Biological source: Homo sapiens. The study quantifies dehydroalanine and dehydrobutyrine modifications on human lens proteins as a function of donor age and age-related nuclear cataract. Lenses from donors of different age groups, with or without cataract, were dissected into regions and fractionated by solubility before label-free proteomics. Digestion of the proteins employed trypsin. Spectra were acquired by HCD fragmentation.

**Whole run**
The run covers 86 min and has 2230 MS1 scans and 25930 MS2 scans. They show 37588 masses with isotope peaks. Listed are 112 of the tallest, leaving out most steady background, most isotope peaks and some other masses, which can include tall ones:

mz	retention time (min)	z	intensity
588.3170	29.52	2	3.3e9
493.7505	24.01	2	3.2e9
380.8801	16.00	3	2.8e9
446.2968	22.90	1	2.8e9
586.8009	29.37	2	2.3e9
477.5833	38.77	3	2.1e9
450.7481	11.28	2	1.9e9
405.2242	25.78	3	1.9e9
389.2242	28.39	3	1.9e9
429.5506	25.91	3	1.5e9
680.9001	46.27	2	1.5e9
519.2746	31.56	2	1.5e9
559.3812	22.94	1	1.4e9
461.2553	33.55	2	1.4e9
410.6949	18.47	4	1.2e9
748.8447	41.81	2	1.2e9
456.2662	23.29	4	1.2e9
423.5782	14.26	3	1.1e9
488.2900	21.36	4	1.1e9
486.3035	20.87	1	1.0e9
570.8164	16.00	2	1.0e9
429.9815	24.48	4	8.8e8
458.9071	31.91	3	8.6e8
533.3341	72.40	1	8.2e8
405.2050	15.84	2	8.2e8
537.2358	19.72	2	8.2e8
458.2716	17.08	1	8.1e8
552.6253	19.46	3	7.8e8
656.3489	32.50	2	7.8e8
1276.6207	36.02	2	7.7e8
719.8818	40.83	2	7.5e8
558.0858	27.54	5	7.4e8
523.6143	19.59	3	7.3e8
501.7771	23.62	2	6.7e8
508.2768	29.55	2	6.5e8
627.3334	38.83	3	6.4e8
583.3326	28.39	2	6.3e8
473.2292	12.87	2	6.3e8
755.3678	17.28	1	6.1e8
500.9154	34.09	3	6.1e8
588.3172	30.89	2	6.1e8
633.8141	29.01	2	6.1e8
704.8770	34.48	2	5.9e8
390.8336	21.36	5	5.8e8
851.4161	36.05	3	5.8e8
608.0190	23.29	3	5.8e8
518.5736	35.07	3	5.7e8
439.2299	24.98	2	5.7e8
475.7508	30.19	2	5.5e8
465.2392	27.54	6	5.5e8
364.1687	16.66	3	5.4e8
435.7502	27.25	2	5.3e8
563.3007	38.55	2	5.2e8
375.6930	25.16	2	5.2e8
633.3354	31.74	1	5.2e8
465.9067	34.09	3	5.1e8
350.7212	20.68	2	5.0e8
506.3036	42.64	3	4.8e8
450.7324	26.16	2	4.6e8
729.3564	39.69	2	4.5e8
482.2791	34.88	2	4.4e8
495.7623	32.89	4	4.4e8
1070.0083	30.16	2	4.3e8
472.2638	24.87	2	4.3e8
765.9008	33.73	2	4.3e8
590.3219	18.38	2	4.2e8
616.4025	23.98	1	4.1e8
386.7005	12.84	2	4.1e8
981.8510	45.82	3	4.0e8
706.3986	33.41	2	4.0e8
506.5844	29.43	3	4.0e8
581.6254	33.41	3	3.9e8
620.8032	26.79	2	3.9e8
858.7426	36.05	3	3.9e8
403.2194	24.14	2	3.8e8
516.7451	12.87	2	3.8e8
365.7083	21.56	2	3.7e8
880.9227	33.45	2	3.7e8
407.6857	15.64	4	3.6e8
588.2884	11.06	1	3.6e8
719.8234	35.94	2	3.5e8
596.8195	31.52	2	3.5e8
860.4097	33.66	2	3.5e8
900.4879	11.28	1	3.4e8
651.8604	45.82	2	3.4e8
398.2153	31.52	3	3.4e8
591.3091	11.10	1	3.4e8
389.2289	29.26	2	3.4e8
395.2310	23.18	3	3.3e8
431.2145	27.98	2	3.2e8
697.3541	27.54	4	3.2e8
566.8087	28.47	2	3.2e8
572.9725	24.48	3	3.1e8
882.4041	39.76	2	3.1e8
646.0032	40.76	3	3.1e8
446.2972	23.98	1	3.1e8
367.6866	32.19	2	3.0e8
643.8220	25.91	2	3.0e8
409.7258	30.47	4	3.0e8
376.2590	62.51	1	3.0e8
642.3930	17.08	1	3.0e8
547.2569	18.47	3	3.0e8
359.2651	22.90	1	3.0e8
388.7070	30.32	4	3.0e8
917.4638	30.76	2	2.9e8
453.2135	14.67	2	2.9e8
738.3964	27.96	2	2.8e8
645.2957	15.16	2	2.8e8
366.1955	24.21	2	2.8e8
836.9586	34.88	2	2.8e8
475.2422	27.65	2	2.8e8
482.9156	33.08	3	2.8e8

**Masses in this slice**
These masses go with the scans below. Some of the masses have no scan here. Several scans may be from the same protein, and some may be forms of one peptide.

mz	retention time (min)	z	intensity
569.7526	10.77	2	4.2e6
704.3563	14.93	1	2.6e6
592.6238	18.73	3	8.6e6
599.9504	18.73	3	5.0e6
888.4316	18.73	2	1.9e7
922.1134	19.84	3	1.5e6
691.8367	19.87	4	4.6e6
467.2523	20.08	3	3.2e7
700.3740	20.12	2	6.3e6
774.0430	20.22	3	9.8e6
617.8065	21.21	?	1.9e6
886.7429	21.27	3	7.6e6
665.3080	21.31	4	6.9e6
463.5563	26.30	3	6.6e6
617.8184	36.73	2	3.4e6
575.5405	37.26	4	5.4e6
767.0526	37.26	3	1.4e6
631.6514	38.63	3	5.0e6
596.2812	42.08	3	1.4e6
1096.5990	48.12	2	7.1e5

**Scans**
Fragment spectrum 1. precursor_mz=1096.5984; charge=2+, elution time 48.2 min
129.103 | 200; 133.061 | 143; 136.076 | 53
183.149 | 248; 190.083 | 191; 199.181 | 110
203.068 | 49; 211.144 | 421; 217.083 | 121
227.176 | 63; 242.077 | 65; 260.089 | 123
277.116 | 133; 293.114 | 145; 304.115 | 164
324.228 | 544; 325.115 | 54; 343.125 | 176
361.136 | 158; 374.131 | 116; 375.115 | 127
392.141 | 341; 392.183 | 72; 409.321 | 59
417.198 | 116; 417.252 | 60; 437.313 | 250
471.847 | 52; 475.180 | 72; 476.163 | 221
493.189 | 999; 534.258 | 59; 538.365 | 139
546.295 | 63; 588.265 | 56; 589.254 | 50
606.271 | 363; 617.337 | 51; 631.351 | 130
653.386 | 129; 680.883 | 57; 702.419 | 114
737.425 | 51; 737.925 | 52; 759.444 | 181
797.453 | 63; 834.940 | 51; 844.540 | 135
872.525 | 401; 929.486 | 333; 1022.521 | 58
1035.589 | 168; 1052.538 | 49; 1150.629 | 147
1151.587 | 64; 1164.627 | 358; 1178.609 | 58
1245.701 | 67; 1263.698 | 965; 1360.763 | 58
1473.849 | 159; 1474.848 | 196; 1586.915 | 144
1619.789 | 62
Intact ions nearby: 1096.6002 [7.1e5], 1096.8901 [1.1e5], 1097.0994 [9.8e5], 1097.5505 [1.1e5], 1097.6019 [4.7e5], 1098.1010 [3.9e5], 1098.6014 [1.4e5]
Match: IKFLEAGIYEVPIIITDSGN (firm, 99%)
Peak labels:
129.103 | 200 [unassigned]; 133.061 | 143 [y1]; 136.076 | 53 [Imm-Y]
183.149 | 248 [int. PI-CO]; 190.083 | 191 [y2]; 199.181 | 110 [int. II-CO]
203.068 | 49 [int. DS]; 211.144 | 421 [int. PI]; 217.083 | 121 [int. TD]
227.176 | 63 [int. II]; 242.077 | 65 [unassigned]; 260.089 | 123 [y3-NH3]
277.116 | 133 [y3]; 293.114 | 145 [int. YE]; 304.115 | 164 [int. TDS]
324.228 | 544 [int. PII]; 325.115 | 54 [unassigned]; 343.125 | 176 [unassigned]
361.136 | 158 [int. TDSG]; 374.131 | 116 [y4-H2O]; 375.115 | 127 [y4-NH3]
392.141 | 341 [y4]; 392.183 | 72 [int. YEV]; 409.321 | 59 [unassigned]
417.198 | 116 [int. ITDS]; 417.252 | 60 [unassigned]; 437.313 | 250 [int. PIII]
471.847 | 52 [unassigned]; 475.180 | 72 [y5-H2O]; 476.163 | 221 [y5-NH3]
493.189 | 999 [y5]; 534.258 | 59 [unassigned]; 538.365 | 139 [int. PIIIT]
546.295 | 63 [unassigned]; 588.265 | 56 [y6-H2O]; 589.254 | 50 [y6-NH3]
606.271 | 363 [y6]; 617.337 | 51 [unassigned]; 631.351 | 130 [unassigned]
653.386 | 129 [int. PIIITD]; 680.883 | 57 [b12^2]; 702.419 | 114 [b6]
737.425 | 51 [b13^2]; 737.925 | 52 [b13^2 13C]; 759.444 | 181 [b7]
797.453 | 63 [unassigned]; 834.940 | 51 [unassigned]; 844.540 | 135 [unassigned]
872.525 | 401 [b8]; 929.486 | 333 [y9]; 1022.521 | 58 [unassigned]
1035.589 | 168 [b9]; 1052.538 | 49 [unassigned]; 1150.629 | 147 [unassigned]
1151.587 | 64 [unassigned]; 1164.627 | 358 [b10]; 1178.609 | 58 [unassigned]
1245.701 | 67 [b11-H2O]; 1263.698 | 965 [b11]; 1360.763 | 58 [b12]
1473.849 | 159 [b13]; 1474.848 | 196 [b13 13C]; 1586.915 | 144 [b14]
1619.789 | 62 [unassigned]

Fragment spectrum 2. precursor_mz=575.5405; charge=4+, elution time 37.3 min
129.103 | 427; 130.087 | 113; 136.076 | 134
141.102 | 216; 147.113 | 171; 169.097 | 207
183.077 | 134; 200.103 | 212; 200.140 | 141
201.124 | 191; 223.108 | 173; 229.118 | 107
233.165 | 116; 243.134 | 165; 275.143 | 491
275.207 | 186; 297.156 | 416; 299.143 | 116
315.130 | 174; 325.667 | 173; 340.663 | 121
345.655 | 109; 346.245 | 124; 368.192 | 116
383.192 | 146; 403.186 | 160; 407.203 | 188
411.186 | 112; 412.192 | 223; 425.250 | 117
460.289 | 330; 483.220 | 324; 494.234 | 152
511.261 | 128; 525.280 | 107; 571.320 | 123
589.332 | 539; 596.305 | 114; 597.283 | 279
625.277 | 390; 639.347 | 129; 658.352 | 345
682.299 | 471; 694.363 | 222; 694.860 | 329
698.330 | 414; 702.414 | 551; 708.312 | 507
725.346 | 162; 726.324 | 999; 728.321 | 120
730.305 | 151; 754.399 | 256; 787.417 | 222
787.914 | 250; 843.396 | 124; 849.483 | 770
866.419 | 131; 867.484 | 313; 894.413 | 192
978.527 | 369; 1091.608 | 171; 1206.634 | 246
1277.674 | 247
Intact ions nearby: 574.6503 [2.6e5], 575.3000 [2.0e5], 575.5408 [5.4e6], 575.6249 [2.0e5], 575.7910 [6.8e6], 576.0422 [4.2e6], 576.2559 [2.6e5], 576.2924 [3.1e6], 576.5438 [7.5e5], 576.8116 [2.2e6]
Match: SYRSMTPAQADLEFLENAKK (firm, 99%)
Peak labels:
129.103 | 427 [y1-H2O]; 130.087 | 113 [y1-NH3]; 136.076 | 134 [Imm-Y]
141.102 | 216 [int. PA-CO]; 147.113 | 171 [y1]; 169.097 | 207 [int. PA]
183.077 | 134 [unassigned]; 200.103 | 212 [int. AQ]; 200.140 | 141 [int. AK]
201.124 | 191 [int. DL-CO]; 223.108 | 173 [a2]; 229.118 | 107 [int. DL]
233.165 | 116 [unassigned]; 243.134 | 165 [int. LE]; 275.143 | 491 [unassigned]
275.207 | 186 [y2]; 297.156 | 416 [int. PAQ]; 299.143 | 116 [unassigned]
315.130 | 174 [int. QAD]; 325.667 | 173 [unassigned]; 340.663 | 121 [unassigned]
345.655 | 109 [unassigned]; 346.245 | 124 [y3]; 368.192 | 116 [int. PAQA]
383.192 | 146 [unassigned]; 403.186 | 160 [b7-H2O^2]; 407.203 | 188 [b3]
411.186 | 112 [unassigned]; 412.192 | 223 [b7^2]; 425.250 | 117 [unassigned]
460.289 | 330 [y4]; 483.220 | 324 [int. PAQAD]; 494.234 | 152 [b4]
511.261 | 128 [unassigned]; 525.280 | 107 [y14^3]; 571.320 | 123 [y5-H2O]
589.332 | 539 [y5]; 596.305 | 114 [int. PAQADL]; 597.283 | 279 [a5]
625.277 | 390 [b5]; 639.347 | 129 [y11^2]; 658.352 | 345 [unassigned]
682.299 | 471 [unassigned]; 694.363 | 222 [y12-H2O^2]; 694.860 | 329 [y12-NH3^2]
698.330 | 414 [a6]; 702.414 | 551 [y6]; 708.312 | 507 [b6-H2O]
725.346 | 162 [unassigned]; 726.324 | 999 [b6]; 728.321 | 120 [unassigned]
730.305 | 151 [unassigned]; 754.399 | 256 [unassigned]; 787.417 | 222 [y14^2]
787.914 | 250 [y14^2 13C]; 843.396 | 124 [unassigned]; 849.483 | 770 [y7]
866.419 | 131 [a8]; 867.484 | 313 [unassigned]; 894.413 | 192 [b8]
978.527 | 369 [y8]; 1091.608 | 171 [y9]; 1206.634 | 246 [y10]
1277.674 | 247 [y11]

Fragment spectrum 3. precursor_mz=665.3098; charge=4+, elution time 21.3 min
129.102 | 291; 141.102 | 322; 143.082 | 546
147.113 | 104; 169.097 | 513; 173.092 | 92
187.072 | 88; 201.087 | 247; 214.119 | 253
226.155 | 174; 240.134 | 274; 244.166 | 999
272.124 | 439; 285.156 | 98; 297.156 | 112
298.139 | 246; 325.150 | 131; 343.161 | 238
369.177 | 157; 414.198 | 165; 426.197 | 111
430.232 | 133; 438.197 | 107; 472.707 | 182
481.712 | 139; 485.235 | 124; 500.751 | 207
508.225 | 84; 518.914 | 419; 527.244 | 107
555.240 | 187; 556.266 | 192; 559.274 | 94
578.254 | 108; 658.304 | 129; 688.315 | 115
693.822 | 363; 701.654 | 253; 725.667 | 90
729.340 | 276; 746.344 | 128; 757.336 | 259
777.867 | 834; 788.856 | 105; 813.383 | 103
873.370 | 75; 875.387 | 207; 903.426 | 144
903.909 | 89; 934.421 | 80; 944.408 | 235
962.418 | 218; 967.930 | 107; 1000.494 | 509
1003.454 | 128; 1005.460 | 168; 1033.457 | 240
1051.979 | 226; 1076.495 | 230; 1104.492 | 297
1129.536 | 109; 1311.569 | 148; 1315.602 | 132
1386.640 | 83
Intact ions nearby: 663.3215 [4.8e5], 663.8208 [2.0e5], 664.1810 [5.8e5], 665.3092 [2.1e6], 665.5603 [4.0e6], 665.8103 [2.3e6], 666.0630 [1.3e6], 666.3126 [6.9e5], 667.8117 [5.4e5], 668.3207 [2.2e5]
Match: AAEAAAAPAESAAPAAGEEPSKEEGEPK with a sodium ion in place of a proton (+21.982 Da) (unlocalised) (good, 90%)
Peak labels:
129.102 | 291 [y1-H2O]; 141.102 | 322 [int. AP-CO]; 143.082 | 546 [b2]
147.113 | 104 [y1]; 169.097 | 513 [int. AP]; 173.092 | 92 [int. AE-CO]
187.072 | 88 [int. GE]; 201.087 | 247 [int. AE]; 214.119 | 253 [int. AAA]
226.155 | 174 [y2-H2O]; 240.134 | 274 [int. AAP]; 244.166 | 999 [y2]
272.124 | 439 [b3]; 285.156 | 98 [int. AAAA]; 297.156 | 112 [int. PAAG]
298.139 | 246 [unassigned]; 325.150 | 131 [b4-H2O]; 343.161 | 238 [b4]
369.177 | 157 [unassigned]; 414.198 | 165 [b5]; 426.197 | 111 [int. PAAGE]
430.232 | 133 [y4]; 438.197 | 107 [unassigned]; 472.707 | 182 [unassigned]
481.712 | 139 [unassigned]; 485.235 | 124 [b6]; 500.751 | 207 [y9^2]
508.225 | 84 [unassigned]; 518.914 | 419 [y15^3]; 527.244 | 107 [unassigned]
555.240 | 187 [int. PAAGEE]; 556.266 | 192 [unassigned]; 559.274 | 94 [y5]
578.254 | 108 [unassigned]; 658.304 | 129 [y12^2]; 688.315 | 115 [y6]
693.822 | 363 [y13^2]; 701.654 | 253 [y21^3]; 725.667 | 90 [unassigned]
729.340 | 276 [y14^2]; 746.344 | 128 [unassigned]; 757.336 | 259 [unassigned]
777.867 | 834 [y15^2]; 788.856 | 105 [unassigned]; 813.383 | 103 [y16^2]
873.370 | 75 [unassigned]; 875.387 | 207 [b10]; 903.426 | 144 [unassigned]
903.909 | 89 [unassigned]; 934.421 | 80 [a11]; 944.408 | 235 [b11-H2O]
962.418 | 218 [b11]; 967.930 | 107 [y19^2]; 1000.494 | 509 [y9]
1003.454 | 128 [y20^2]; 1005.460 | 168 [a12]; 1033.457 | 240 [b12]
1051.979 | 226 [y21^2]; 1076.495 | 230 [a13]; 1104.492 | 297 [b13]
1129.536 | 109 [y10]; 1311.569 | 148 [unassigned]; 1315.602 | 132 [y12]
1386.640 | 83 [y13]

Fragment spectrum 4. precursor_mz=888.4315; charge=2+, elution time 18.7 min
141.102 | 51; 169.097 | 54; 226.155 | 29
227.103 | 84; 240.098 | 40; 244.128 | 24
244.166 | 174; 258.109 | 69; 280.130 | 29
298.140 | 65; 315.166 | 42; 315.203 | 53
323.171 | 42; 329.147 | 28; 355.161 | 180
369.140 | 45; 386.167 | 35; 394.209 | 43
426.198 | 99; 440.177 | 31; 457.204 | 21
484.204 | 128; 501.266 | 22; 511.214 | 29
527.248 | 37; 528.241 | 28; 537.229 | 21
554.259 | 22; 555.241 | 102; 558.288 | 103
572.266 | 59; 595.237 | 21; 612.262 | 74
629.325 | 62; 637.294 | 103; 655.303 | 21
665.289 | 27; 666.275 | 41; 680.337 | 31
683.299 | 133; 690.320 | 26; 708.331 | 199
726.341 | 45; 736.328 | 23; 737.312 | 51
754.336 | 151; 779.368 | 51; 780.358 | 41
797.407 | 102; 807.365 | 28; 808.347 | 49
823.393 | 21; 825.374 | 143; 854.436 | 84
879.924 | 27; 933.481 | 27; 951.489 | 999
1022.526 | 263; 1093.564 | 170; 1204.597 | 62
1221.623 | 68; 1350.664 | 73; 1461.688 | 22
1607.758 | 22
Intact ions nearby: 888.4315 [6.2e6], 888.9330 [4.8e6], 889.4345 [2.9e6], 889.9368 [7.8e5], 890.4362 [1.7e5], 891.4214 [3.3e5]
Match: APEQEQAAPGPAAGGEAPK (firm, 99%)
Peak labels:
141.102 | 51 [a2]; 169.097 | 54 [b2]; 226.155 | 29 [y2-H2O]
227.103 | 84 [int. PE]; 240.098 | 40 [int. EQ-H2O]; 244.128 | 24 [unassigned]
244.166 | 174 [y2]; 258.109 | 69 [int. EQ]; 280.130 | 29 [b3-H2O]
298.140 | 65 [b3]; 315.166 | 42 [unassigned]; 315.203 | 53 [y3]
323.171 | 42 [int. APGP]; 329.147 | 28 [int. EQA]; 355.161 | 180 [int. PEQ]
369.140 | 45 [unassigned]; 386.167 | 35 [int. QEQ]; 394.209 | 43 [int. PGPAA]
426.198 | 99 [b4]; 440.177 | 31 [unassigned]; 457.204 | 21 [int. QEQA]
484.204 | 128 [int. PEQE]; 501.266 | 22 [y5]; 511.214 | 29 [unassigned]
527.248 | 37 [a5]; 528.241 | 28 [unassigned]; 537.229 | 21 [b5-H2O]
554.259 | 22 [unassigned]; 555.241 | 102 [b5]; 558.288 | 103 [y6]
572.266 | 59 [unassigned]; 595.237 | 21 [unassigned]; 612.262 | 74 [int. PEQEQ]
629.325 | 62 [y7]; 637.294 | 103 [unassigned]; 655.303 | 21 [a6]
665.289 | 27 [b6-H2O]; 666.275 | 41 [b6-NH3]; 680.337 | 31 [unassigned]
683.299 | 133 [b6]; 690.320 | 26 [unassigned]; 708.331 | 199 [unassigned]
726.341 | 45 [a7]; 736.328 | 23 [b7-H2O]; 737.312 | 51 [b7-NH3]
754.336 | 151 [b7]; 779.368 | 51 [unassigned]; 780.358 | 41 [unassigned]
797.407 | 102 [unassigned]; 807.365 | 28 [b8-H2O]; 808.347 | 49 [b8-NH3]
823.393 | 21 [unassigned]; 825.374 | 143 [b8]; 854.436 | 84 [y10]
879.924 | 27 [precursor-NH3^2]; 933.481 | 27 [y11-H2O]; 951.489 | 999 [y11]
1022.526 | 263 [y12]; 1093.564 | 170 [y13]; 1204.597 | 62 [y14-NH3]
1221.623 | 68 [y14]; 1350.664 | 73 [y15]; 1461.688 | 22 [unassigned]
1607.758 | 22 [y17]

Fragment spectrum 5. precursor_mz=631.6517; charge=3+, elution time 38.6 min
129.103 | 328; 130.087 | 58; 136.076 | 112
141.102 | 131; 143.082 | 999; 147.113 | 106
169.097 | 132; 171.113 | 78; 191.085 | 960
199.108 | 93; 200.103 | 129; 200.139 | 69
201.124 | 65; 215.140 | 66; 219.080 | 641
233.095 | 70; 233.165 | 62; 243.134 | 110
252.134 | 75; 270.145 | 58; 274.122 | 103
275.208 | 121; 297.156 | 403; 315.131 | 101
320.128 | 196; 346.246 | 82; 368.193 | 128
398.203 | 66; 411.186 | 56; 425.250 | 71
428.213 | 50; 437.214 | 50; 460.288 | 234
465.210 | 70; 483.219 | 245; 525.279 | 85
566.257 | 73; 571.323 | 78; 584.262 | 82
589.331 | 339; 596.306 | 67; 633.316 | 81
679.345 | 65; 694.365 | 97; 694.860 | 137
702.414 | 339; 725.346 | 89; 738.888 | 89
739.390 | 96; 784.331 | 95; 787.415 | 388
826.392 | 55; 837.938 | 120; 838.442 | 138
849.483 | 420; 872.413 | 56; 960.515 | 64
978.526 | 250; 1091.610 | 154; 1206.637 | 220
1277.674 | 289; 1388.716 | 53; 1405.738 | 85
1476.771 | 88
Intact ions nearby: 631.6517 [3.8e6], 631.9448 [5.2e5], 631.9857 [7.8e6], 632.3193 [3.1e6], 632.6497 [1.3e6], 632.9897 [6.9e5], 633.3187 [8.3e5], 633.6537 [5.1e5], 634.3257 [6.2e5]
Compared with scan 2, this peptide measures about 406.20 Da lighter. Shared peaks include scan 2's y6, y7, y8, y9, y10, y11, y14^2 and y14^3. Moved by the same mass: scan 2's b5 to 219.080 (b2 here), b6 to 320.128 (b3 here).
Match: SMTPAQADLEFLENAKK (firm, 99%)
Peak labels:
129.103 | 328 [y1-H2O]; 130.087 | 58 [y1-NH3]; 136.076 | 112 [unassigned]
141.102 | 131 [int. PA-CO]; 143.082 | 999 [unassigned]; 147.113 | 106 [y1]
169.097 | 132 [int. PA]; 171.113 | 78 [int. TP-CO]; 191.085 | 960 [a2]
199.108 | 93 [int. TP]; 200.103 | 129 [int. AQ]; 200.139 | 69 [int. AK]
201.124 | 65 [unassigned]; 215.140 | 66 [int. LE-CO]; 219.080 | 641 [b2]
233.095 | 70 [int. MT]; 233.165 | 62 [unassigned]; 243.134 | 110 [int. LE]
252.134 | 75 [int. TPA-H2O]; 270.145 | 58 [int. TPA]; 274.122 | 103 [unassigned]
275.208 | 121 [y2]; 297.156 | 403 [int. PAQ]; 315.131 | 101 [int. QAD]
320.128 | 196 [b3]; 346.246 | 82 [y3]; 368.193 | 128 [int. PAQA]
398.203 | 66 [int. TPAQ]; 411.186 | 56 [unassigned]; 425.250 | 71 [y7^2]
428.213 | 50 [int. QADL]; 437.214 | 50 [unassigned]; 460.288 | 234 [y4]
465.210 | 70 [unassigned]; 483.219 | 245 [int. PAQAD]; 525.279 | 85 [y14^3]
566.257 | 73 [unassigned]; 571.323 | 78 [y5-H2O]; 584.262 | 82 [unassigned]
589.331 | 339 [y5]; 596.306 | 67 [int. PAQADL]; 633.316 | 81 [unassigned]
679.345 | 65 [unassigned]; 694.365 | 97 [y12-H2O^2]; 694.860 | 137 [y12-NH3^2]
702.414 | 339 [y6]; 725.346 | 89 [unassigned]; 738.888 | 89 [y13^2]
739.390 | 96 [y13^2 13C]; 784.331 | 95 [b8-H2O]; 787.415 | 388 [y14^2]
826.392 | 55 [unassigned]; 837.938 | 120 [y15^2]; 838.442 | 138 [y15^2 13C]
849.483 | 420 [y7]; 872.413 | 56 [unassigned]; 960.515 | 64 [y8-H2O]
978.526 | 250 [y8]; 1091.610 | 154 [y9]; 1206.637 | 220 [y10]
1277.674 | 289 [y11]; 1388.716 | 53 [y12-NH3]; 1405.738 | 85 [y12]
1476.771 | 88 [y13]

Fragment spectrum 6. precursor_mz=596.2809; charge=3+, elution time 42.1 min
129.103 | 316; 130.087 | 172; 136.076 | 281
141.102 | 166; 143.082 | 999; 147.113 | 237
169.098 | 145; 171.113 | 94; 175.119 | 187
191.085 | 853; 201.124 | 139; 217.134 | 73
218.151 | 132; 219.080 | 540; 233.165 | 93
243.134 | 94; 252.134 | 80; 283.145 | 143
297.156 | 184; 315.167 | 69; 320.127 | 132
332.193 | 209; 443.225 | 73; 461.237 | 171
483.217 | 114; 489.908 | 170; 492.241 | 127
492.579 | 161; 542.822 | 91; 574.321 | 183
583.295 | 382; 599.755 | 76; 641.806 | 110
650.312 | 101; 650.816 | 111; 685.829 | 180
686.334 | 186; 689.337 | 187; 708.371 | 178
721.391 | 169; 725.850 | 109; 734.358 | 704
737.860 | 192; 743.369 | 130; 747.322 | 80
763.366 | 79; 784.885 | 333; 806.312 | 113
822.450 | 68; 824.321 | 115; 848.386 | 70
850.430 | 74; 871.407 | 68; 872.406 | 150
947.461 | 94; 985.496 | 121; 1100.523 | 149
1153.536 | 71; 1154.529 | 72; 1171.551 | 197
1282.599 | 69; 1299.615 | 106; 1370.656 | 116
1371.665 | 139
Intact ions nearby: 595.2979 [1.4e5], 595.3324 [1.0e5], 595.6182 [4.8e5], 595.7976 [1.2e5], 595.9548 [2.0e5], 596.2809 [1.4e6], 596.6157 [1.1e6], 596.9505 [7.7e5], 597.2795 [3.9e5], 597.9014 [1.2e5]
Relative to scan 5, the neutral mass is about 106.11 Da lighter. Shared peaks include that scan's b2, b3 and y1. Moved by the same mass, divided by the ion's charge: that scan's y10 to 1100.523 (y9 here), y11 to 1171.551 (y10 here), y12 to 1299.615 (y11 here), y13 to 1370.656 (y12 here), y13^2 to 685.829 (y12^2 here).
Match: SMTPAQADLEFLENAK, carrying a sodium ion in place of a proton (+21.982 Da) at an undetermined site (good, 90%)
Peak labels:
129.103 | 316 [y1-H2O]; 130.087 | 172 [y1-NH3]; 136.076 | 281 [unassigned]
141.102 | 166 [int. PA-CO]; 143.082 | 999 [unassigned]; 147.113 | 237 [y1]
169.098 | 145 [int. PA]; 171.113 | 94 [unassigned]; 175.119 | 187 [unassigned]
191.085 | 853 [a2]; 201.124 | 139 [y2-NH3]; 217.134 | 73 [unassigned]
218.151 | 132 [y2]; 219.080 | 540 [b2]; 233.165 | 93 [unassigned]
243.134 | 94 [int. LE]; 252.134 | 80 [unassigned]; 283.145 | 143 [unassigned]
297.156 | 184 [int. PAQ]; 315.167 | 69 [y3-NH3]; 320.127 | 132 [b3]
332.193 | 209 [y3]; 443.225 | 73 [y4-H2O]; 461.237 | 171 [y4]
483.217 | 114 [unassigned]; 489.908 | 170 [y13^3]; 492.241 | 127 [unassigned]
492.579 | 161 [unassigned]; 542.822 | 91 [unassigned]; 574.321 | 183 [y5]
583.295 | 382 [unassigned]; 599.755 | 76 [unassigned]; 641.806 | 110 [y11-NH3^2]
650.312 | 101 [y11^2]; 650.816 | 111 [y11^2 13C]; 685.829 | 180 [y12^2]
686.334 | 186 [y12^2 13C]; 689.337 | 187 [unassigned]; 708.371 | 178 [unassigned]
721.391 | 169 [y6]; 725.850 | 109 [y13-NH3^2]; 734.358 | 704 [y13^2]
737.860 | 192 [unassigned]; 743.369 | 130 [unassigned]; 747.322 | 80 [unassigned]
763.366 | 79 [unassigned]; 784.885 | 333 [y14^2]; 806.312 | 113 [b8-H2O]
822.450 | 68 [unassigned]; 824.321 | 115 [b8]; 848.386 | 70 [unassigned]
850.430 | 74 [y7]; 871.407 | 68 [unassigned]; 872.406 | 150 [unassigned]
947.461 | 94 [unassigned]; 985.496 | 121 [unassigned]; 1100.523 | 149 [y9]
1153.536 | 71 [y10-H2O]; 1154.529 | 72 [y10-NH3]; 1171.551 | 197 [y10]
1282.599 | 69 [y11-NH3]; 1299.615 | 106 [y11]; 1370.656 | 116 [y12]
1371.665 | 139 [y12 13C]

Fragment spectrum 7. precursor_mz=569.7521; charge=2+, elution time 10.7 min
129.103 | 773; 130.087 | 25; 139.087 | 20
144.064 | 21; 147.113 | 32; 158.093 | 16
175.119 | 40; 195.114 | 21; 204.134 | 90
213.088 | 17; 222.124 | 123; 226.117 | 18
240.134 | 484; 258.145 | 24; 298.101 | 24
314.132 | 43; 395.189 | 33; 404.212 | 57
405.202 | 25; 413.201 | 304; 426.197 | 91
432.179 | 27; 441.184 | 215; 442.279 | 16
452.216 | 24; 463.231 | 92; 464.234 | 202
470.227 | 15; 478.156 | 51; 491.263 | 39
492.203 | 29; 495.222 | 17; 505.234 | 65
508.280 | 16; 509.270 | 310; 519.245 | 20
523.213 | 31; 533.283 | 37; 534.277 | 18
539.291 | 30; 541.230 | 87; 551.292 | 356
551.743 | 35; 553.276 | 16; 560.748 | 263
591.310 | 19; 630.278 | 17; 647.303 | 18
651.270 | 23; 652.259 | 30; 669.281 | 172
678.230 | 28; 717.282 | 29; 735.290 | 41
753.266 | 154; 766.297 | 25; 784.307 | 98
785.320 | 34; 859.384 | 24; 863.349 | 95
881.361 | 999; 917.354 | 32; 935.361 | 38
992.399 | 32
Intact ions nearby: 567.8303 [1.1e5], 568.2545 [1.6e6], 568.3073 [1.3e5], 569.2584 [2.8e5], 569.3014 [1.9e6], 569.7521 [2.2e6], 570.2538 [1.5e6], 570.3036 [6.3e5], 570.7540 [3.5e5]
Match: EKPDQDAEGK with a sodium ion in place of a proton (+21.982 Da) (unlocalised) (good, 90%)
Peak labels:
129.103 | 773 [y1-H2O]; 130.087 | 25 [y1-NH3]; 139.087 | 20 [unassigned]
144.064 | 21 [unassigned]; 147.113 | 32 [y1]; 158.093 | 16 [unassigned]
175.119 | 40 [unassigned]; 195.114 | 21 [unassigned]; 204.134 | 90 [y2]
213.088 | 17 [unassigned]; 222.124 | 123 [unassigned]; 226.117 | 18 [unassigned]
240.134 | 484 [b2-H2O]; 258.145 | 24 [b2]; 298.101 | 24 [unassigned]
314.132 | 43 [unassigned]; 395.189 | 33 [unassigned]; 404.212 | 57 [y4]
405.202 | 25 [unassigned]; 413.201 | 304 [unassigned]; 426.197 | 91 [unassigned]
432.179 | 27 [y8-H2O^2]; 441.184 | 215 [y8^2]; 442.279 | 16 [unassigned]
452.216 | 24 [unassigned]; 463.231 | 92 [unassigned]; 464.234 | 202 [unassigned]
470.227 | 15 [unassigned]; 478.156 | 51 [int. PD[+21.9819]QD]; 491.263 | 39 [unassigned]
492.203 | 29 [b4]; 495.222 | 17 [unassigned]; 505.234 | 65 [y9^2]
508.280 | 16 [unassigned]; 509.270 | 310 [unassigned]; 519.245 | 20 [y5]
523.213 | 31 [unassigned]; 533.283 | 37 [unassigned]; 534.277 | 18 [unassigned]
539.291 | 30 [unassigned]; 541.230 | 87 [unassigned]; 551.292 | 356 [unassigned]
551.743 | 35 [unassigned]; 553.276 | 16 [unassigned]; 560.748 | 263 [precursor-H2O^2]
591.310 | 19 [unassigned]; 630.278 | 17 [y6-NH3]; 647.303 | 18 [y6]
651.270 | 23 [unassigned]; 652.259 | 30 [unassigned]; 669.281 | 172 [unassigned]
678.230 | 28 [int. PD[+21.9819]QDAE]; 717.282 | 29 [b6-H2O]; 735.290 | 41 [b6]
753.266 | 154 [unassigned]; 766.297 | 25 [y7-H2O]; 784.307 | 98 [y7]
785.320 | 34 [unassigned]; 859.384 | 24 [unassigned]; 863.349 | 95 [y8-H2O]
881.361 | 999 [y8]; 917.354 | 32 [b8-H2O]; 935.361 | 38 [b8]
992.399 | 32 [b9]

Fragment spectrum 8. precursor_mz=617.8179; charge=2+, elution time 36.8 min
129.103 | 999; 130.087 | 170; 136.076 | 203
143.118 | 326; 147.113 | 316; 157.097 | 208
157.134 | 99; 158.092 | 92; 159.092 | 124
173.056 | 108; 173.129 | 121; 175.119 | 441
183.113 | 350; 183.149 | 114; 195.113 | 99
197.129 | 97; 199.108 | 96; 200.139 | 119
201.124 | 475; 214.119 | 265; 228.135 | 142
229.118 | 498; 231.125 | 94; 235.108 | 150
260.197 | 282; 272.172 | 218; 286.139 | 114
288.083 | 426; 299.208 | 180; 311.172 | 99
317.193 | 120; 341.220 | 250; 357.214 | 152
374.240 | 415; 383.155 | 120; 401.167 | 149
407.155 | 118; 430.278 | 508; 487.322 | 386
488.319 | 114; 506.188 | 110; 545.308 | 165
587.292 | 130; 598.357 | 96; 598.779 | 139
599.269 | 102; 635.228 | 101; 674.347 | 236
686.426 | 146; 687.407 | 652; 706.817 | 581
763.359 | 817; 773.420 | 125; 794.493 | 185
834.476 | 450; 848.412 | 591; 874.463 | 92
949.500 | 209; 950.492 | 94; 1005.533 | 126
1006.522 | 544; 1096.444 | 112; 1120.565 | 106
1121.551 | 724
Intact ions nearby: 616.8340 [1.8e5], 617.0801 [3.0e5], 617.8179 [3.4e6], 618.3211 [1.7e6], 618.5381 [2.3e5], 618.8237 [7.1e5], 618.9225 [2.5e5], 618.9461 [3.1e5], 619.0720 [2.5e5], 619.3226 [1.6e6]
Match: LN[+0.9840]GDFAQ[+0.9840]LNLK (firm, 99%)
Peak labels:
129.103 | 999 [y1-H2O]; 130.087 | 170 [y1-NH3]; 136.076 | 203 [unassigned]
143.118 | 326 [unassigned]; 147.113 | 316 [y1]; 157.097 | 208 [unassigned]
157.134 | 99 [unassigned]; 158.092 | 92 [unassigned]; 159.092 | 124 [unassigned]
173.056 | 108 [unassigned]; 173.129 | 121 [unassigned]; 175.119 | 441 [unassigned]
183.113 | 350 [unassigned]; 183.149 | 114 [unassigned]; 195.113 | 99 [unassigned]
197.129 | 97 [unassigned]; 199.108 | 96 [unassigned]; 200.139 | 119 [unassigned]
201.124 | 475 [a2]; 214.119 | 265 [unassigned]; 228.135 | 142 [unassigned]
229.118 | 498 [b2]; 231.125 | 94 [unassigned]; 235.108 | 150 [unassigned]
260.197 | 282 [y2]; 272.172 | 218 [unassigned]; 286.139 | 114 [b3]
288.083 | 426 [int. N[+0.9840]GD]; 299.208 | 180 [unassigned]; 311.172 | 99 [unassigned]
317.193 | 120 [unassigned]; 341.220 | 250 [int. LNL]; 357.214 | 152 [y3-NH3]
374.240 | 415 [y3]; 383.155 | 120 [b4-H2O]; 401.167 | 149 [b4]
407.155 | 118 [unassigned]; 430.278 | 508 [unassigned]; 487.322 | 386 [y4]
488.319 | 114 [unassigned]; 506.188 | 110 [unassigned]; 545.308 | 165 [unassigned]
587.292 | 130 [unassigned]; 598.357 | 96 [unassigned]; 598.779 | 139 [unassigned]
599.269 | 102 [unassigned]; 635.228 | 101 [unassigned]; 674.347 | 236 [unassigned]
686.426 | 146 [unassigned]; 687.407 | 652 [y6]; 706.817 | 581 [unassigned]
763.359 | 817 [unassigned]; 773.420 | 125 [unassigned]; 794.493 | 185 [unassigned]
834.476 | 450 [y7]; 848.412 | 591 [unassigned]; 874.463 | 92 [unassigned]
949.500 | 209 [y8]; 950.492 | 94 [unassigned]; 1005.533 | 126 [unassigned]
1006.522 | 544 [y9]; 1096.444 | 112 [unassigned]; 1120.565 | 106 [unassigned]
1121.551 | 724 [y10]

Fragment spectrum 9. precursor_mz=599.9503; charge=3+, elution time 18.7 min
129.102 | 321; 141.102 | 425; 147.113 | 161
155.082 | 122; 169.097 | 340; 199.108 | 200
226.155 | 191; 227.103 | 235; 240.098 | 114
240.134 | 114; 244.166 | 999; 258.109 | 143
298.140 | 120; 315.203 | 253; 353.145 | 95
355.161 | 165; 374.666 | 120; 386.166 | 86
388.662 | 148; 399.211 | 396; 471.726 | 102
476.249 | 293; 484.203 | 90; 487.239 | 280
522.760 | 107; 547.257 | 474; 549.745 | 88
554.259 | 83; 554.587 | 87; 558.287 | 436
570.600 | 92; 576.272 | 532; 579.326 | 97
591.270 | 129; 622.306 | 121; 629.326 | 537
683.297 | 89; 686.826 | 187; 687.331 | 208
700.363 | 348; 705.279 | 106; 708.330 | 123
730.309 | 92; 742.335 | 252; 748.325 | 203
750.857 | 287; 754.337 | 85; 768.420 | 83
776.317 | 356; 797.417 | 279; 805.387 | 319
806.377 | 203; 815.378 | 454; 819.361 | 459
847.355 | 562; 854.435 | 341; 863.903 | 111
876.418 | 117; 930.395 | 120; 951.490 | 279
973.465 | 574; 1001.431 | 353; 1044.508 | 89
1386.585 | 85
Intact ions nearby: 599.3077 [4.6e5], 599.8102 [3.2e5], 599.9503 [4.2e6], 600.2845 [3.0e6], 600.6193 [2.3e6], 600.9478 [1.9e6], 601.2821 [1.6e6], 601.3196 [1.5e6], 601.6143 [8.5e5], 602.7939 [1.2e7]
Match: unassigned

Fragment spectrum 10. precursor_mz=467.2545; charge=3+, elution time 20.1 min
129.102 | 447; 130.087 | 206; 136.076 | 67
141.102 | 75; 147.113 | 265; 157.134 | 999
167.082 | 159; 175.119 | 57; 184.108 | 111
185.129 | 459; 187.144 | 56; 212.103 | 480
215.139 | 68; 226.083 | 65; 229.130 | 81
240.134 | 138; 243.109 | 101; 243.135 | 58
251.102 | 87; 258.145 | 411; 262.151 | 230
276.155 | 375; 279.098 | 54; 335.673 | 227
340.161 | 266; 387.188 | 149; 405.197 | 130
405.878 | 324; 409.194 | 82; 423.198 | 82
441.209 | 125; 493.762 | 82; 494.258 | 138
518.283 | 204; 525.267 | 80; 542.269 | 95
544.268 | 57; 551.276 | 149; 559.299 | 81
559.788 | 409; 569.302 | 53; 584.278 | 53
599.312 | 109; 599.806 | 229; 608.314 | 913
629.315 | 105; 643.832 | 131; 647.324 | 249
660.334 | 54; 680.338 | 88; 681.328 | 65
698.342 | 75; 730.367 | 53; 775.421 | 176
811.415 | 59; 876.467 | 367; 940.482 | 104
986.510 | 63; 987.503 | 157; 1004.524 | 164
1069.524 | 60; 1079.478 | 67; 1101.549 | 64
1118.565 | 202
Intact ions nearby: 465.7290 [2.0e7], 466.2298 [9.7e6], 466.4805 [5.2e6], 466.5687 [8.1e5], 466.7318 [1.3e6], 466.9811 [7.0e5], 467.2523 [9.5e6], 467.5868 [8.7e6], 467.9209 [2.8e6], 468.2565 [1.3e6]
Match: LAPNQTKELEEK (firm, 99%)
Peak labels:
129.102 | 447 [y1-H2O]; 130.087 | 206 [y1-NH3]; 136.076 | 67 [unassigned]
141.102 | 75 [unassigned]; 147.113 | 265 [y1]; 157.134 | 999 [a2]
167.082 | 159 [unassigned]; 175.119 | 57 [unassigned]; 184.108 | 111 [int. PN-CO]
185.129 | 459 [b2]; 187.144 | 56 [unassigned]; 212.103 | 480 [int. PN]
215.139 | 68 [int. EL-CO]; 226.083 | 65 [unassigned]; 229.130 | 81 [unassigned]
240.134 | 138 [unassigned]; 243.109 | 101 [int. NQ]; 243.135 | 58 [int. EL]
251.102 | 87 [unassigned]; 258.145 | 411 [y2-H2O]; 262.151 | 230 [unassigned]
276.155 | 375 [y2]; 279.098 | 54 [unassigned]; 335.673 | 227 [unassigned]
340.161 | 266 [int. PNQ]; 387.188 | 149 [y3-H2O]; 405.197 | 130 [y3]
405.878 | 324 [y10^3]; 409.194 | 82 [unassigned]; 423.198 | 82 [unassigned]
441.209 | 125 [int. PNQT]; 493.762 | 82 [y8-H2O^2]; 494.258 | 138 [y8-NH3^2]
518.283 | 204 [y4]; 525.267 | 80 [unassigned]; 542.269 | 95 [unassigned]
544.268 | 57 [unassigned]; 551.276 | 149 [y9-NH3^2]; 559.299 | 81 [unassigned]
559.788 | 409 [y9^2]; 569.302 | 53 [int. PNQTK]; 584.278 | 53 [unassigned]
599.312 | 109 [y10-H2O^2]; 599.806 | 229 [y10-NH3^2]; 608.314 | 913 [y10^2]
629.315 | 105 [y5-H2O]; 643.832 | 131 [y11^2]; 647.324 | 249 [y5]
660.334 | 54 [unassigned]; 680.338 | 88 [unassigned]; 681.328 | 65 [unassigned]
698.342 | 75 [int. PNQTKE]; 730.367 | 53 [unassigned]; 775.421 | 176 [y6]
811.415 | 59 [unassigned]; 876.467 | 367 [y7]; 940.482 | 104 [unassigned]
986.510 | 63 [y8-H2O]; 987.503 | 157 [y8-NH3]; 1004.524 | 164 [y8]
1069.524 | 60 [unassigned]; 1079.478 | 67 [unassigned]; 1101.549 | 64 [y9-NH3]
1118.565 | 202 [y9]

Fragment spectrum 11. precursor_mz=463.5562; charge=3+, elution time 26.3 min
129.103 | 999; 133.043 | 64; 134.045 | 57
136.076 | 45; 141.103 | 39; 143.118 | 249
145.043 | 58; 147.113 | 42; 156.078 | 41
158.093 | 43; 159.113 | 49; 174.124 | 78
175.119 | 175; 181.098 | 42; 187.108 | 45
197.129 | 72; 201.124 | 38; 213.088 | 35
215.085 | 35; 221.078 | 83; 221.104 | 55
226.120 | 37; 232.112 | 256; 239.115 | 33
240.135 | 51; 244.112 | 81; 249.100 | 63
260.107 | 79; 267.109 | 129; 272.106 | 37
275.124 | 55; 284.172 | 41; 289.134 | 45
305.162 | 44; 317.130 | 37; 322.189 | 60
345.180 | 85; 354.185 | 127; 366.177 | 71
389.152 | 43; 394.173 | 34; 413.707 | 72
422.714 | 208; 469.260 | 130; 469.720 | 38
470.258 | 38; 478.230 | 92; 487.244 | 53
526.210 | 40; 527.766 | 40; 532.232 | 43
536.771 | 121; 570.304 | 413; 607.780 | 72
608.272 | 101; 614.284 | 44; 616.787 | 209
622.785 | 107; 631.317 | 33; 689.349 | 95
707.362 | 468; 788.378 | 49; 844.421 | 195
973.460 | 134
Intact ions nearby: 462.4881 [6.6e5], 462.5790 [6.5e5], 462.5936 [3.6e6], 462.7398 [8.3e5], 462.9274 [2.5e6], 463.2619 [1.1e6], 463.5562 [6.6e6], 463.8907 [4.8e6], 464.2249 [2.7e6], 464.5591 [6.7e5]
Match: [+57.0215]-VC[+57.0215]VEHHTFFR (good, 90%)
Peak labels:
129.103 | 999 [a1]; 133.043 | 64 [Imm-C(cam)]; 134.045 | 57 [unassigned]
136.076 | 45 [unassigned]; 141.103 | 39 [unassigned]; 143.118 | 249 [unassigned]
145.043 | 58 [unassigned]; 147.113 | 42 [unassigned]; 156.078 | 41 [unassigned]
158.093 | 43 [y1-NH3]; 159.113 | 49 [unassigned]; 174.124 | 78 [unassigned]
175.119 | 175 [y1]; 181.098 | 42 [unassigned]; 187.108 | 45 [unassigned]
197.129 | 72 [unassigned]; 201.124 | 38 [unassigned]; 213.088 | 35 [unassigned]
215.085 | 35 [unassigned]; 221.078 | 83 [unassigned]; 221.104 | 55 [int. HT-H2O]
226.120 | 37 [unassigned]; 232.112 | 256 [int. C[+57.0215]V-CO]; 239.115 | 33 [int. HT]
240.135 | 51 [unassigned]; 244.112 | 81 [unassigned]; 249.100 | 63 [int. EH-H2O]
260.107 | 79 [int. C[+57.0215]V]; 267.109 | 129 [int. EH]; 272.106 | 37 [unassigned]
275.124 | 55 [int. HH]; 284.172 | 41 [unassigned]; 289.134 | 45 [a2]
305.162 | 44 [y2-NH3]; 317.130 | 37 [b2]; 322.189 | 60 [y2]
345.180 | 85 [y5-H2O^2]; 354.185 | 127 [y5^2]; 366.177 | 71 [int. VEH]
389.152 | 43 [int. C[+57.0215]VE]; 394.173 | 34 [unassigned]; 413.707 | 72 [y6-H2O^2]
422.714 | 208 [y6^2]; 469.260 | 130 [y3]; 469.720 | 38 [unassigned]
470.258 | 38 [unassigned]; 478.230 | 92 [y7-H2O^2]; 487.244 | 53 [unassigned]
526.210 | 40 [int. C[+57.0215]VEH]; 527.766 | 40 [y8-H2O^2]; 532.232 | 43 [unassigned]
536.771 | 121 [y8^2]; 570.304 | 413 [y4]; 607.780 | 72 [b9^2]
608.272 | 101 [y9-NH3^2]; 614.284 | 44 [unassigned]; 616.787 | 209 [y9^2]
622.785 | 107 [unassigned]; 631.317 | 33 [unassigned]; 689.349 | 95 [y5-H2O]
707.362 | 468 [y5]; 788.378 | 49 [unassigned]; 844.421 | 195 [y6]
973.460 | 134 [y7]

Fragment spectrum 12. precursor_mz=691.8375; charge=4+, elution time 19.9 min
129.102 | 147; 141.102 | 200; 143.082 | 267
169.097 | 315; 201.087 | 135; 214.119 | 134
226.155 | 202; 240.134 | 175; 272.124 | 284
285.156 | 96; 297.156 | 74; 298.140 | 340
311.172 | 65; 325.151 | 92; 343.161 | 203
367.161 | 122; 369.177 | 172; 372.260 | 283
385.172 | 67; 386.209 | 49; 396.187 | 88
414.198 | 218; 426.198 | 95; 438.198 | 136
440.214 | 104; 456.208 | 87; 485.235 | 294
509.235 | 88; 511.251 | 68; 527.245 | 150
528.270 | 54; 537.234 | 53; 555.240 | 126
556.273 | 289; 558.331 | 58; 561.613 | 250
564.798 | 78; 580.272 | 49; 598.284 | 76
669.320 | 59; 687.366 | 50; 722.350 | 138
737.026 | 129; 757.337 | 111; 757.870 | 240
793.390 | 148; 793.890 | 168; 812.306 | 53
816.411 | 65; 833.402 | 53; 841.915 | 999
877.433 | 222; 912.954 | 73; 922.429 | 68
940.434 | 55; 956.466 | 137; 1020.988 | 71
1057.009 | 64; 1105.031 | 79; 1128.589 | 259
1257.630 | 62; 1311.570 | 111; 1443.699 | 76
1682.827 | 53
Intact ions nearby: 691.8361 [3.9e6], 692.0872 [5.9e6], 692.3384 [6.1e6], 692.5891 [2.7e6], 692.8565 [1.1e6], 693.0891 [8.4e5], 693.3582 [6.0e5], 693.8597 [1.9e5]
Against scan 3, the neutral mass is about 106.11 Da heavier. The peaks in common include scan 3's b2, b3, b4, b5 and b6. Shifted by that mass, divided by the ion's charge: that scan's y19^2 to 1020.988 (y20^2 here), y21^2 to 1105.031 (y22^2 here), y21^3 to 737.026 (y22^3 here).
Match: AAEAAAAPAESAAPAAGEEPSKEEGEPKK (firm, 99%)
Peak labels:
129.102 | 147 [y1-H2O]; 141.102 | 200 [int. AP-CO]; 143.082 | 267 [b2]
169.097 | 315 [int. AP]; 201.087 | 135 [int. AE]; 214.119 | 134 [int. AAA]
226.155 | 202 [int. PK]; 240.134 | 175 [int. AAP]; 272.124 | 284 [b3]
285.156 | 96 [int. AAAA]; 297.156 | 74 [int. PAAG]; 298.140 | 340 [int. PAE]
311.172 | 65 [int. AAAP]; 325.151 | 92 [b4-H2O]; 343.161 | 203 [b4]
367.161 | 122 [unassigned]; 369.177 | 172 [int. APAE]; 372.260 | 283 [y3]
385.172 | 67 [int. PAES]; 386.209 | 49 [unassigned]; 396.187 | 88 [b5-H2O]
414.198 | 218 [b5]; 426.198 | 95 [int. PAAGE]; 438.198 | 136 [unassigned]
440.214 | 104 [unassigned]; 456.208 | 87 [int. PAESA]; 485.235 | 294 [b6]
509.235 | 88 [unassigned]; 511.251 | 68 [unassigned]; 527.245 | 150 [int. PAESAA]
528.270 | 54 [unassigned]; 537.234 | 53 [unassigned]; 555.240 | 126 [int. PAAGEE]
556.273 | 289 [b7]; 558.331 | 58 [y5]; 561.613 | 250 [y16^3]
564.798 | 78 [y10^2]; 580.272 | 49 [unassigned]; 598.284 | 76 [unassigned]
669.320 | 59 [unassigned]; 687.366 | 50 [y6]; 722.350 | 138 [y13^2]
737.026 | 129 [y22^3]; 757.337 | 111 [unassigned]; 757.870 | 240 [y14^2]
793.390 | 148 [y15^2]; 793.890 | 168 [y15^2 13C]; 812.306 | 53 [unassigned]
816.411 | 65 [y7]; 833.402 | 53 [y16-NH3^2]; 841.915 | 999 [y16^2]
877.433 | 222 [y17^2]; 912.954 | 73 [y18^2]; 922.429 | 68 [b11-H2O]
940.434 | 55 [b11]; 956.466 | 137 [y19^2]; 1020.988 | 71 [y20^2]
1057.009 | 64 [unassigned]; 1105.031 | 79 [y22^2]; 1128.589 | 259 [y10]
1257.630 | 62 [y11]; 1311.570 | 111 [unassigned]; 1443.699 | 76 [y13]
1682.827 | 53 [y16]

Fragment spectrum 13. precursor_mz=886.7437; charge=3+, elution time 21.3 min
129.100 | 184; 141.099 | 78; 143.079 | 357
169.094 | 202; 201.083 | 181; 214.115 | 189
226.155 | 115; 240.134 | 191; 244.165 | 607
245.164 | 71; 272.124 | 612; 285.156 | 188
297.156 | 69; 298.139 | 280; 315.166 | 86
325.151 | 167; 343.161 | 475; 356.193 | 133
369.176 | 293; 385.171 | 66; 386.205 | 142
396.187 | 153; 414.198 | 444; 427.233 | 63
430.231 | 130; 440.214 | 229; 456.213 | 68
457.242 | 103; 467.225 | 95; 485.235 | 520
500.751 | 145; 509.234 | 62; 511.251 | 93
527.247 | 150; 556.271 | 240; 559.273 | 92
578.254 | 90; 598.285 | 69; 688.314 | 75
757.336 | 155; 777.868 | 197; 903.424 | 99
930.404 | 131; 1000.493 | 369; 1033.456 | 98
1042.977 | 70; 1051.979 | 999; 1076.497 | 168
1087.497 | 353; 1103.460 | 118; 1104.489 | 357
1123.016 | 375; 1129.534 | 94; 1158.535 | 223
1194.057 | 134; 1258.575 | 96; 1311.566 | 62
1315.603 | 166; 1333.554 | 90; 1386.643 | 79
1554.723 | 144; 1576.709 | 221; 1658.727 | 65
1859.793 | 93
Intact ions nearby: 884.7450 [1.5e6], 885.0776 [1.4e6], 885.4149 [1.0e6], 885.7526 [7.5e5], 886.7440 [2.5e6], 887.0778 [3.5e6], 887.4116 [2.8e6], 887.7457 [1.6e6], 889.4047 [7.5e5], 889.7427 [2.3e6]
The same neutral mass as scan 3, in a different charge state and at about the same time. Shared peaks include scan 3's y6, y9, y9^2, y10, y12, y13, y15^2 and y21^2.
Match: AAEAAAAPAESAAPAAGEEPSKEEGEPK with a sodium ion in place of a proton (+21.982 Da) (unlocalised) (good, 90%)
Peak labels:
129.100 | 184 [unassigned]; 141.099 | 78 [unassigned]; 143.079 | 357 [unassigned]
169.094 | 202 [unassigned]; 201.083 | 181 [unassigned]; 214.115 | 189 [unassigned]
226.155 | 115 [y2-H2O]; 240.134 | 191 [int. AAP]; 244.165 | 607 [y2]
245.164 | 71 [unassigned]; 272.124 | 612 [b3]; 285.156 | 188 [int. AAAA]
297.156 | 69 [int. PAAG]; 298.139 | 280 [unassigned]; 315.166 | 86 [a4]
325.151 | 167 [b4-H2O]; 343.161 | 475 [b4]; 356.193 | 133 [unassigned]
369.176 | 293 [unassigned]; 385.171 | 66 [unassigned]; 386.205 | 142 [a5]
396.187 | 153 [b5-H2O]; 414.198 | 444 [b5]; 427.233 | 63 [unassigned]
430.231 | 130 [y4]; 440.214 | 229 [unassigned]; 456.213 | 68 [unassigned]
457.242 | 103 [a6]; 467.225 | 95 [b6-H2O]; 485.235 | 520 [b6]
500.751 | 145 [y9^2]; 509.234 | 62 [unassigned]; 511.251 | 93 [unassigned]
527.247 | 150 [unassigned]; 556.271 | 240 [b7]; 559.273 | 92 [y5]
578.254 | 90 [unassigned]; 598.285 | 69 [unassigned]; 688.314 | 75 [y6]
757.336 | 155 [unassigned]; 777.868 | 197 [y15^2]; 903.424 | 99 [unassigned]
930.404 | 131 [unassigned]; 1000.493 | 369 [y9]; 1033.456 | 98 [b12]
1042.977 | 70 [y21-H2O^2]; 1051.979 | 999 [y21^2]; 1076.497 | 168 [a13]
1087.497 | 353 [y22^2]; 1103.460 | 118 [unassigned]; 1104.489 | 357 [b13]
1123.016 | 375 [y23^2]; 1129.534 | 94 [y10]; 1158.535 | 223 [y24^2]
1194.057 | 134 [y25^2]; 1258.575 | 96 [y11]; 1311.566 | 62 [unassigned]
1315.603 | 166 [y12]; 1333.554 | 90 [unassigned]; 1386.643 | 79 [y13]
1554.723 | 144 [y15]; 1576.709 | 221 [unassigned]; 1658.727 | 65 [b19]
1859.793 | 93 [unassigned]

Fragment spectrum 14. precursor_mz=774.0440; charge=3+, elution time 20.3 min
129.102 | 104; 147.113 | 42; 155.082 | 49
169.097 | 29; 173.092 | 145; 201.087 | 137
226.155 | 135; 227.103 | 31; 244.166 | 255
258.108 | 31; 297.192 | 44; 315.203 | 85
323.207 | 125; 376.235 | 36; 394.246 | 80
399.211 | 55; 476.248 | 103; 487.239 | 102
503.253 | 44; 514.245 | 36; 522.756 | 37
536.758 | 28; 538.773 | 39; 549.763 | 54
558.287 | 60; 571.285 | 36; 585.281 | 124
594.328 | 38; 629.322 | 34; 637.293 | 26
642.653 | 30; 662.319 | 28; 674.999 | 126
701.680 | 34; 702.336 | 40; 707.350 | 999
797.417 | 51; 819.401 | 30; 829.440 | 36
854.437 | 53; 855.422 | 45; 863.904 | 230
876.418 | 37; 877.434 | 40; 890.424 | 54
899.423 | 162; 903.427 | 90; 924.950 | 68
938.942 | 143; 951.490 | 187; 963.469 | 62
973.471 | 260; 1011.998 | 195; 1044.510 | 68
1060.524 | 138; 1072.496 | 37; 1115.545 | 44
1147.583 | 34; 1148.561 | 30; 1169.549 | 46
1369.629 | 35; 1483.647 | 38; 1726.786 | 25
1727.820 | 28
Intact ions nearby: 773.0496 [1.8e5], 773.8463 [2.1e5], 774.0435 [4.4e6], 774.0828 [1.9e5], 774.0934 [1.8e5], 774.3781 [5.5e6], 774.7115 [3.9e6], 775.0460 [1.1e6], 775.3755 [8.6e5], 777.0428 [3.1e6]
Match: no reliable match

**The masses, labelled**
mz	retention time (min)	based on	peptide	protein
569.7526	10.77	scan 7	EKPDQDAEGK + a sodium ion in place of a proton (+21.982 Da) (site open)	BASP1
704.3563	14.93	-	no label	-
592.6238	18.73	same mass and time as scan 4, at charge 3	APEQEQAAPGPAAGGEAPK	BASP1
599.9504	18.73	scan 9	no label	-
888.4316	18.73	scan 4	APEQEQAAPGPAAGGEAPK	BASP1
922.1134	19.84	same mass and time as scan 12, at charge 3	AAEAAAAPAESAAPAAGEEPSKEEGEPKK	BASP1
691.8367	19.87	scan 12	AAEAAAAPAESAAPAAGEEPSKEEGEPKK	BASP1
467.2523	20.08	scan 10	LAPNQTKELEEK	EPB41
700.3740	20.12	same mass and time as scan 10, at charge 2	LAPNQTKELEEK	EPB41
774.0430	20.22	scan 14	no label	-
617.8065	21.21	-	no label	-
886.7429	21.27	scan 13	AAEAAAAPAESAAPAAGEEPSKEEGEPK plus a sodium ion in place of a proton (+21.982 Da), site not determined	BASP1
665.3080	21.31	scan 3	AAEAAAAPAESAAPAAGEEPSKEEGEPK + a sodium ion in place of a proton (+21.982 Da) (site open)	BASP1
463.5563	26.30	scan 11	[+57.0215]-VC[+57.0215]VEHHTFFR	EPB41 (or a close relative)
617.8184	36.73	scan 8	LN[+0.9840]GDFAQ[+0.9840]LNLK	CDH2
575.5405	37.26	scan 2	SYRSMTPAQADLEFLENAKK	EPB41
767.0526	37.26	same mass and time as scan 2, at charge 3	SYRSMTPAQADLEFLENAKK	EPB41
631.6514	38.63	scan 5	SMTPAQADLEFLENAKK	EPB41
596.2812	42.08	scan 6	SMTPAQADLEFLENAK plus a sodium ion in place of a proton (+21.982 Da), site not determined	EPB41
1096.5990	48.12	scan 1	IKFLEAGIYEVPIIITDSGN	CDH2

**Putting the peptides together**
- Scans 1 and 8: 2 peptides of Cadherin-2 (CDH2, P19022). These scans cover residues 657-687 of its 906 residues.
- Scans 2, 5, 6, 10 and 11: 5 peptides of Protein 4.1 (EPB41, P11171). These scans cover residues 355-366, 373-392 and 479-488 of its 864 residues. 1 of the peptides could also come from a close relative.
- Scans 3, 4, 7, 12 and 13: 4 peptides of Brain acid soluble protein 1 (BASP1, P80723). These scans cover residues 56-65 and 103-150 of its 227 residues.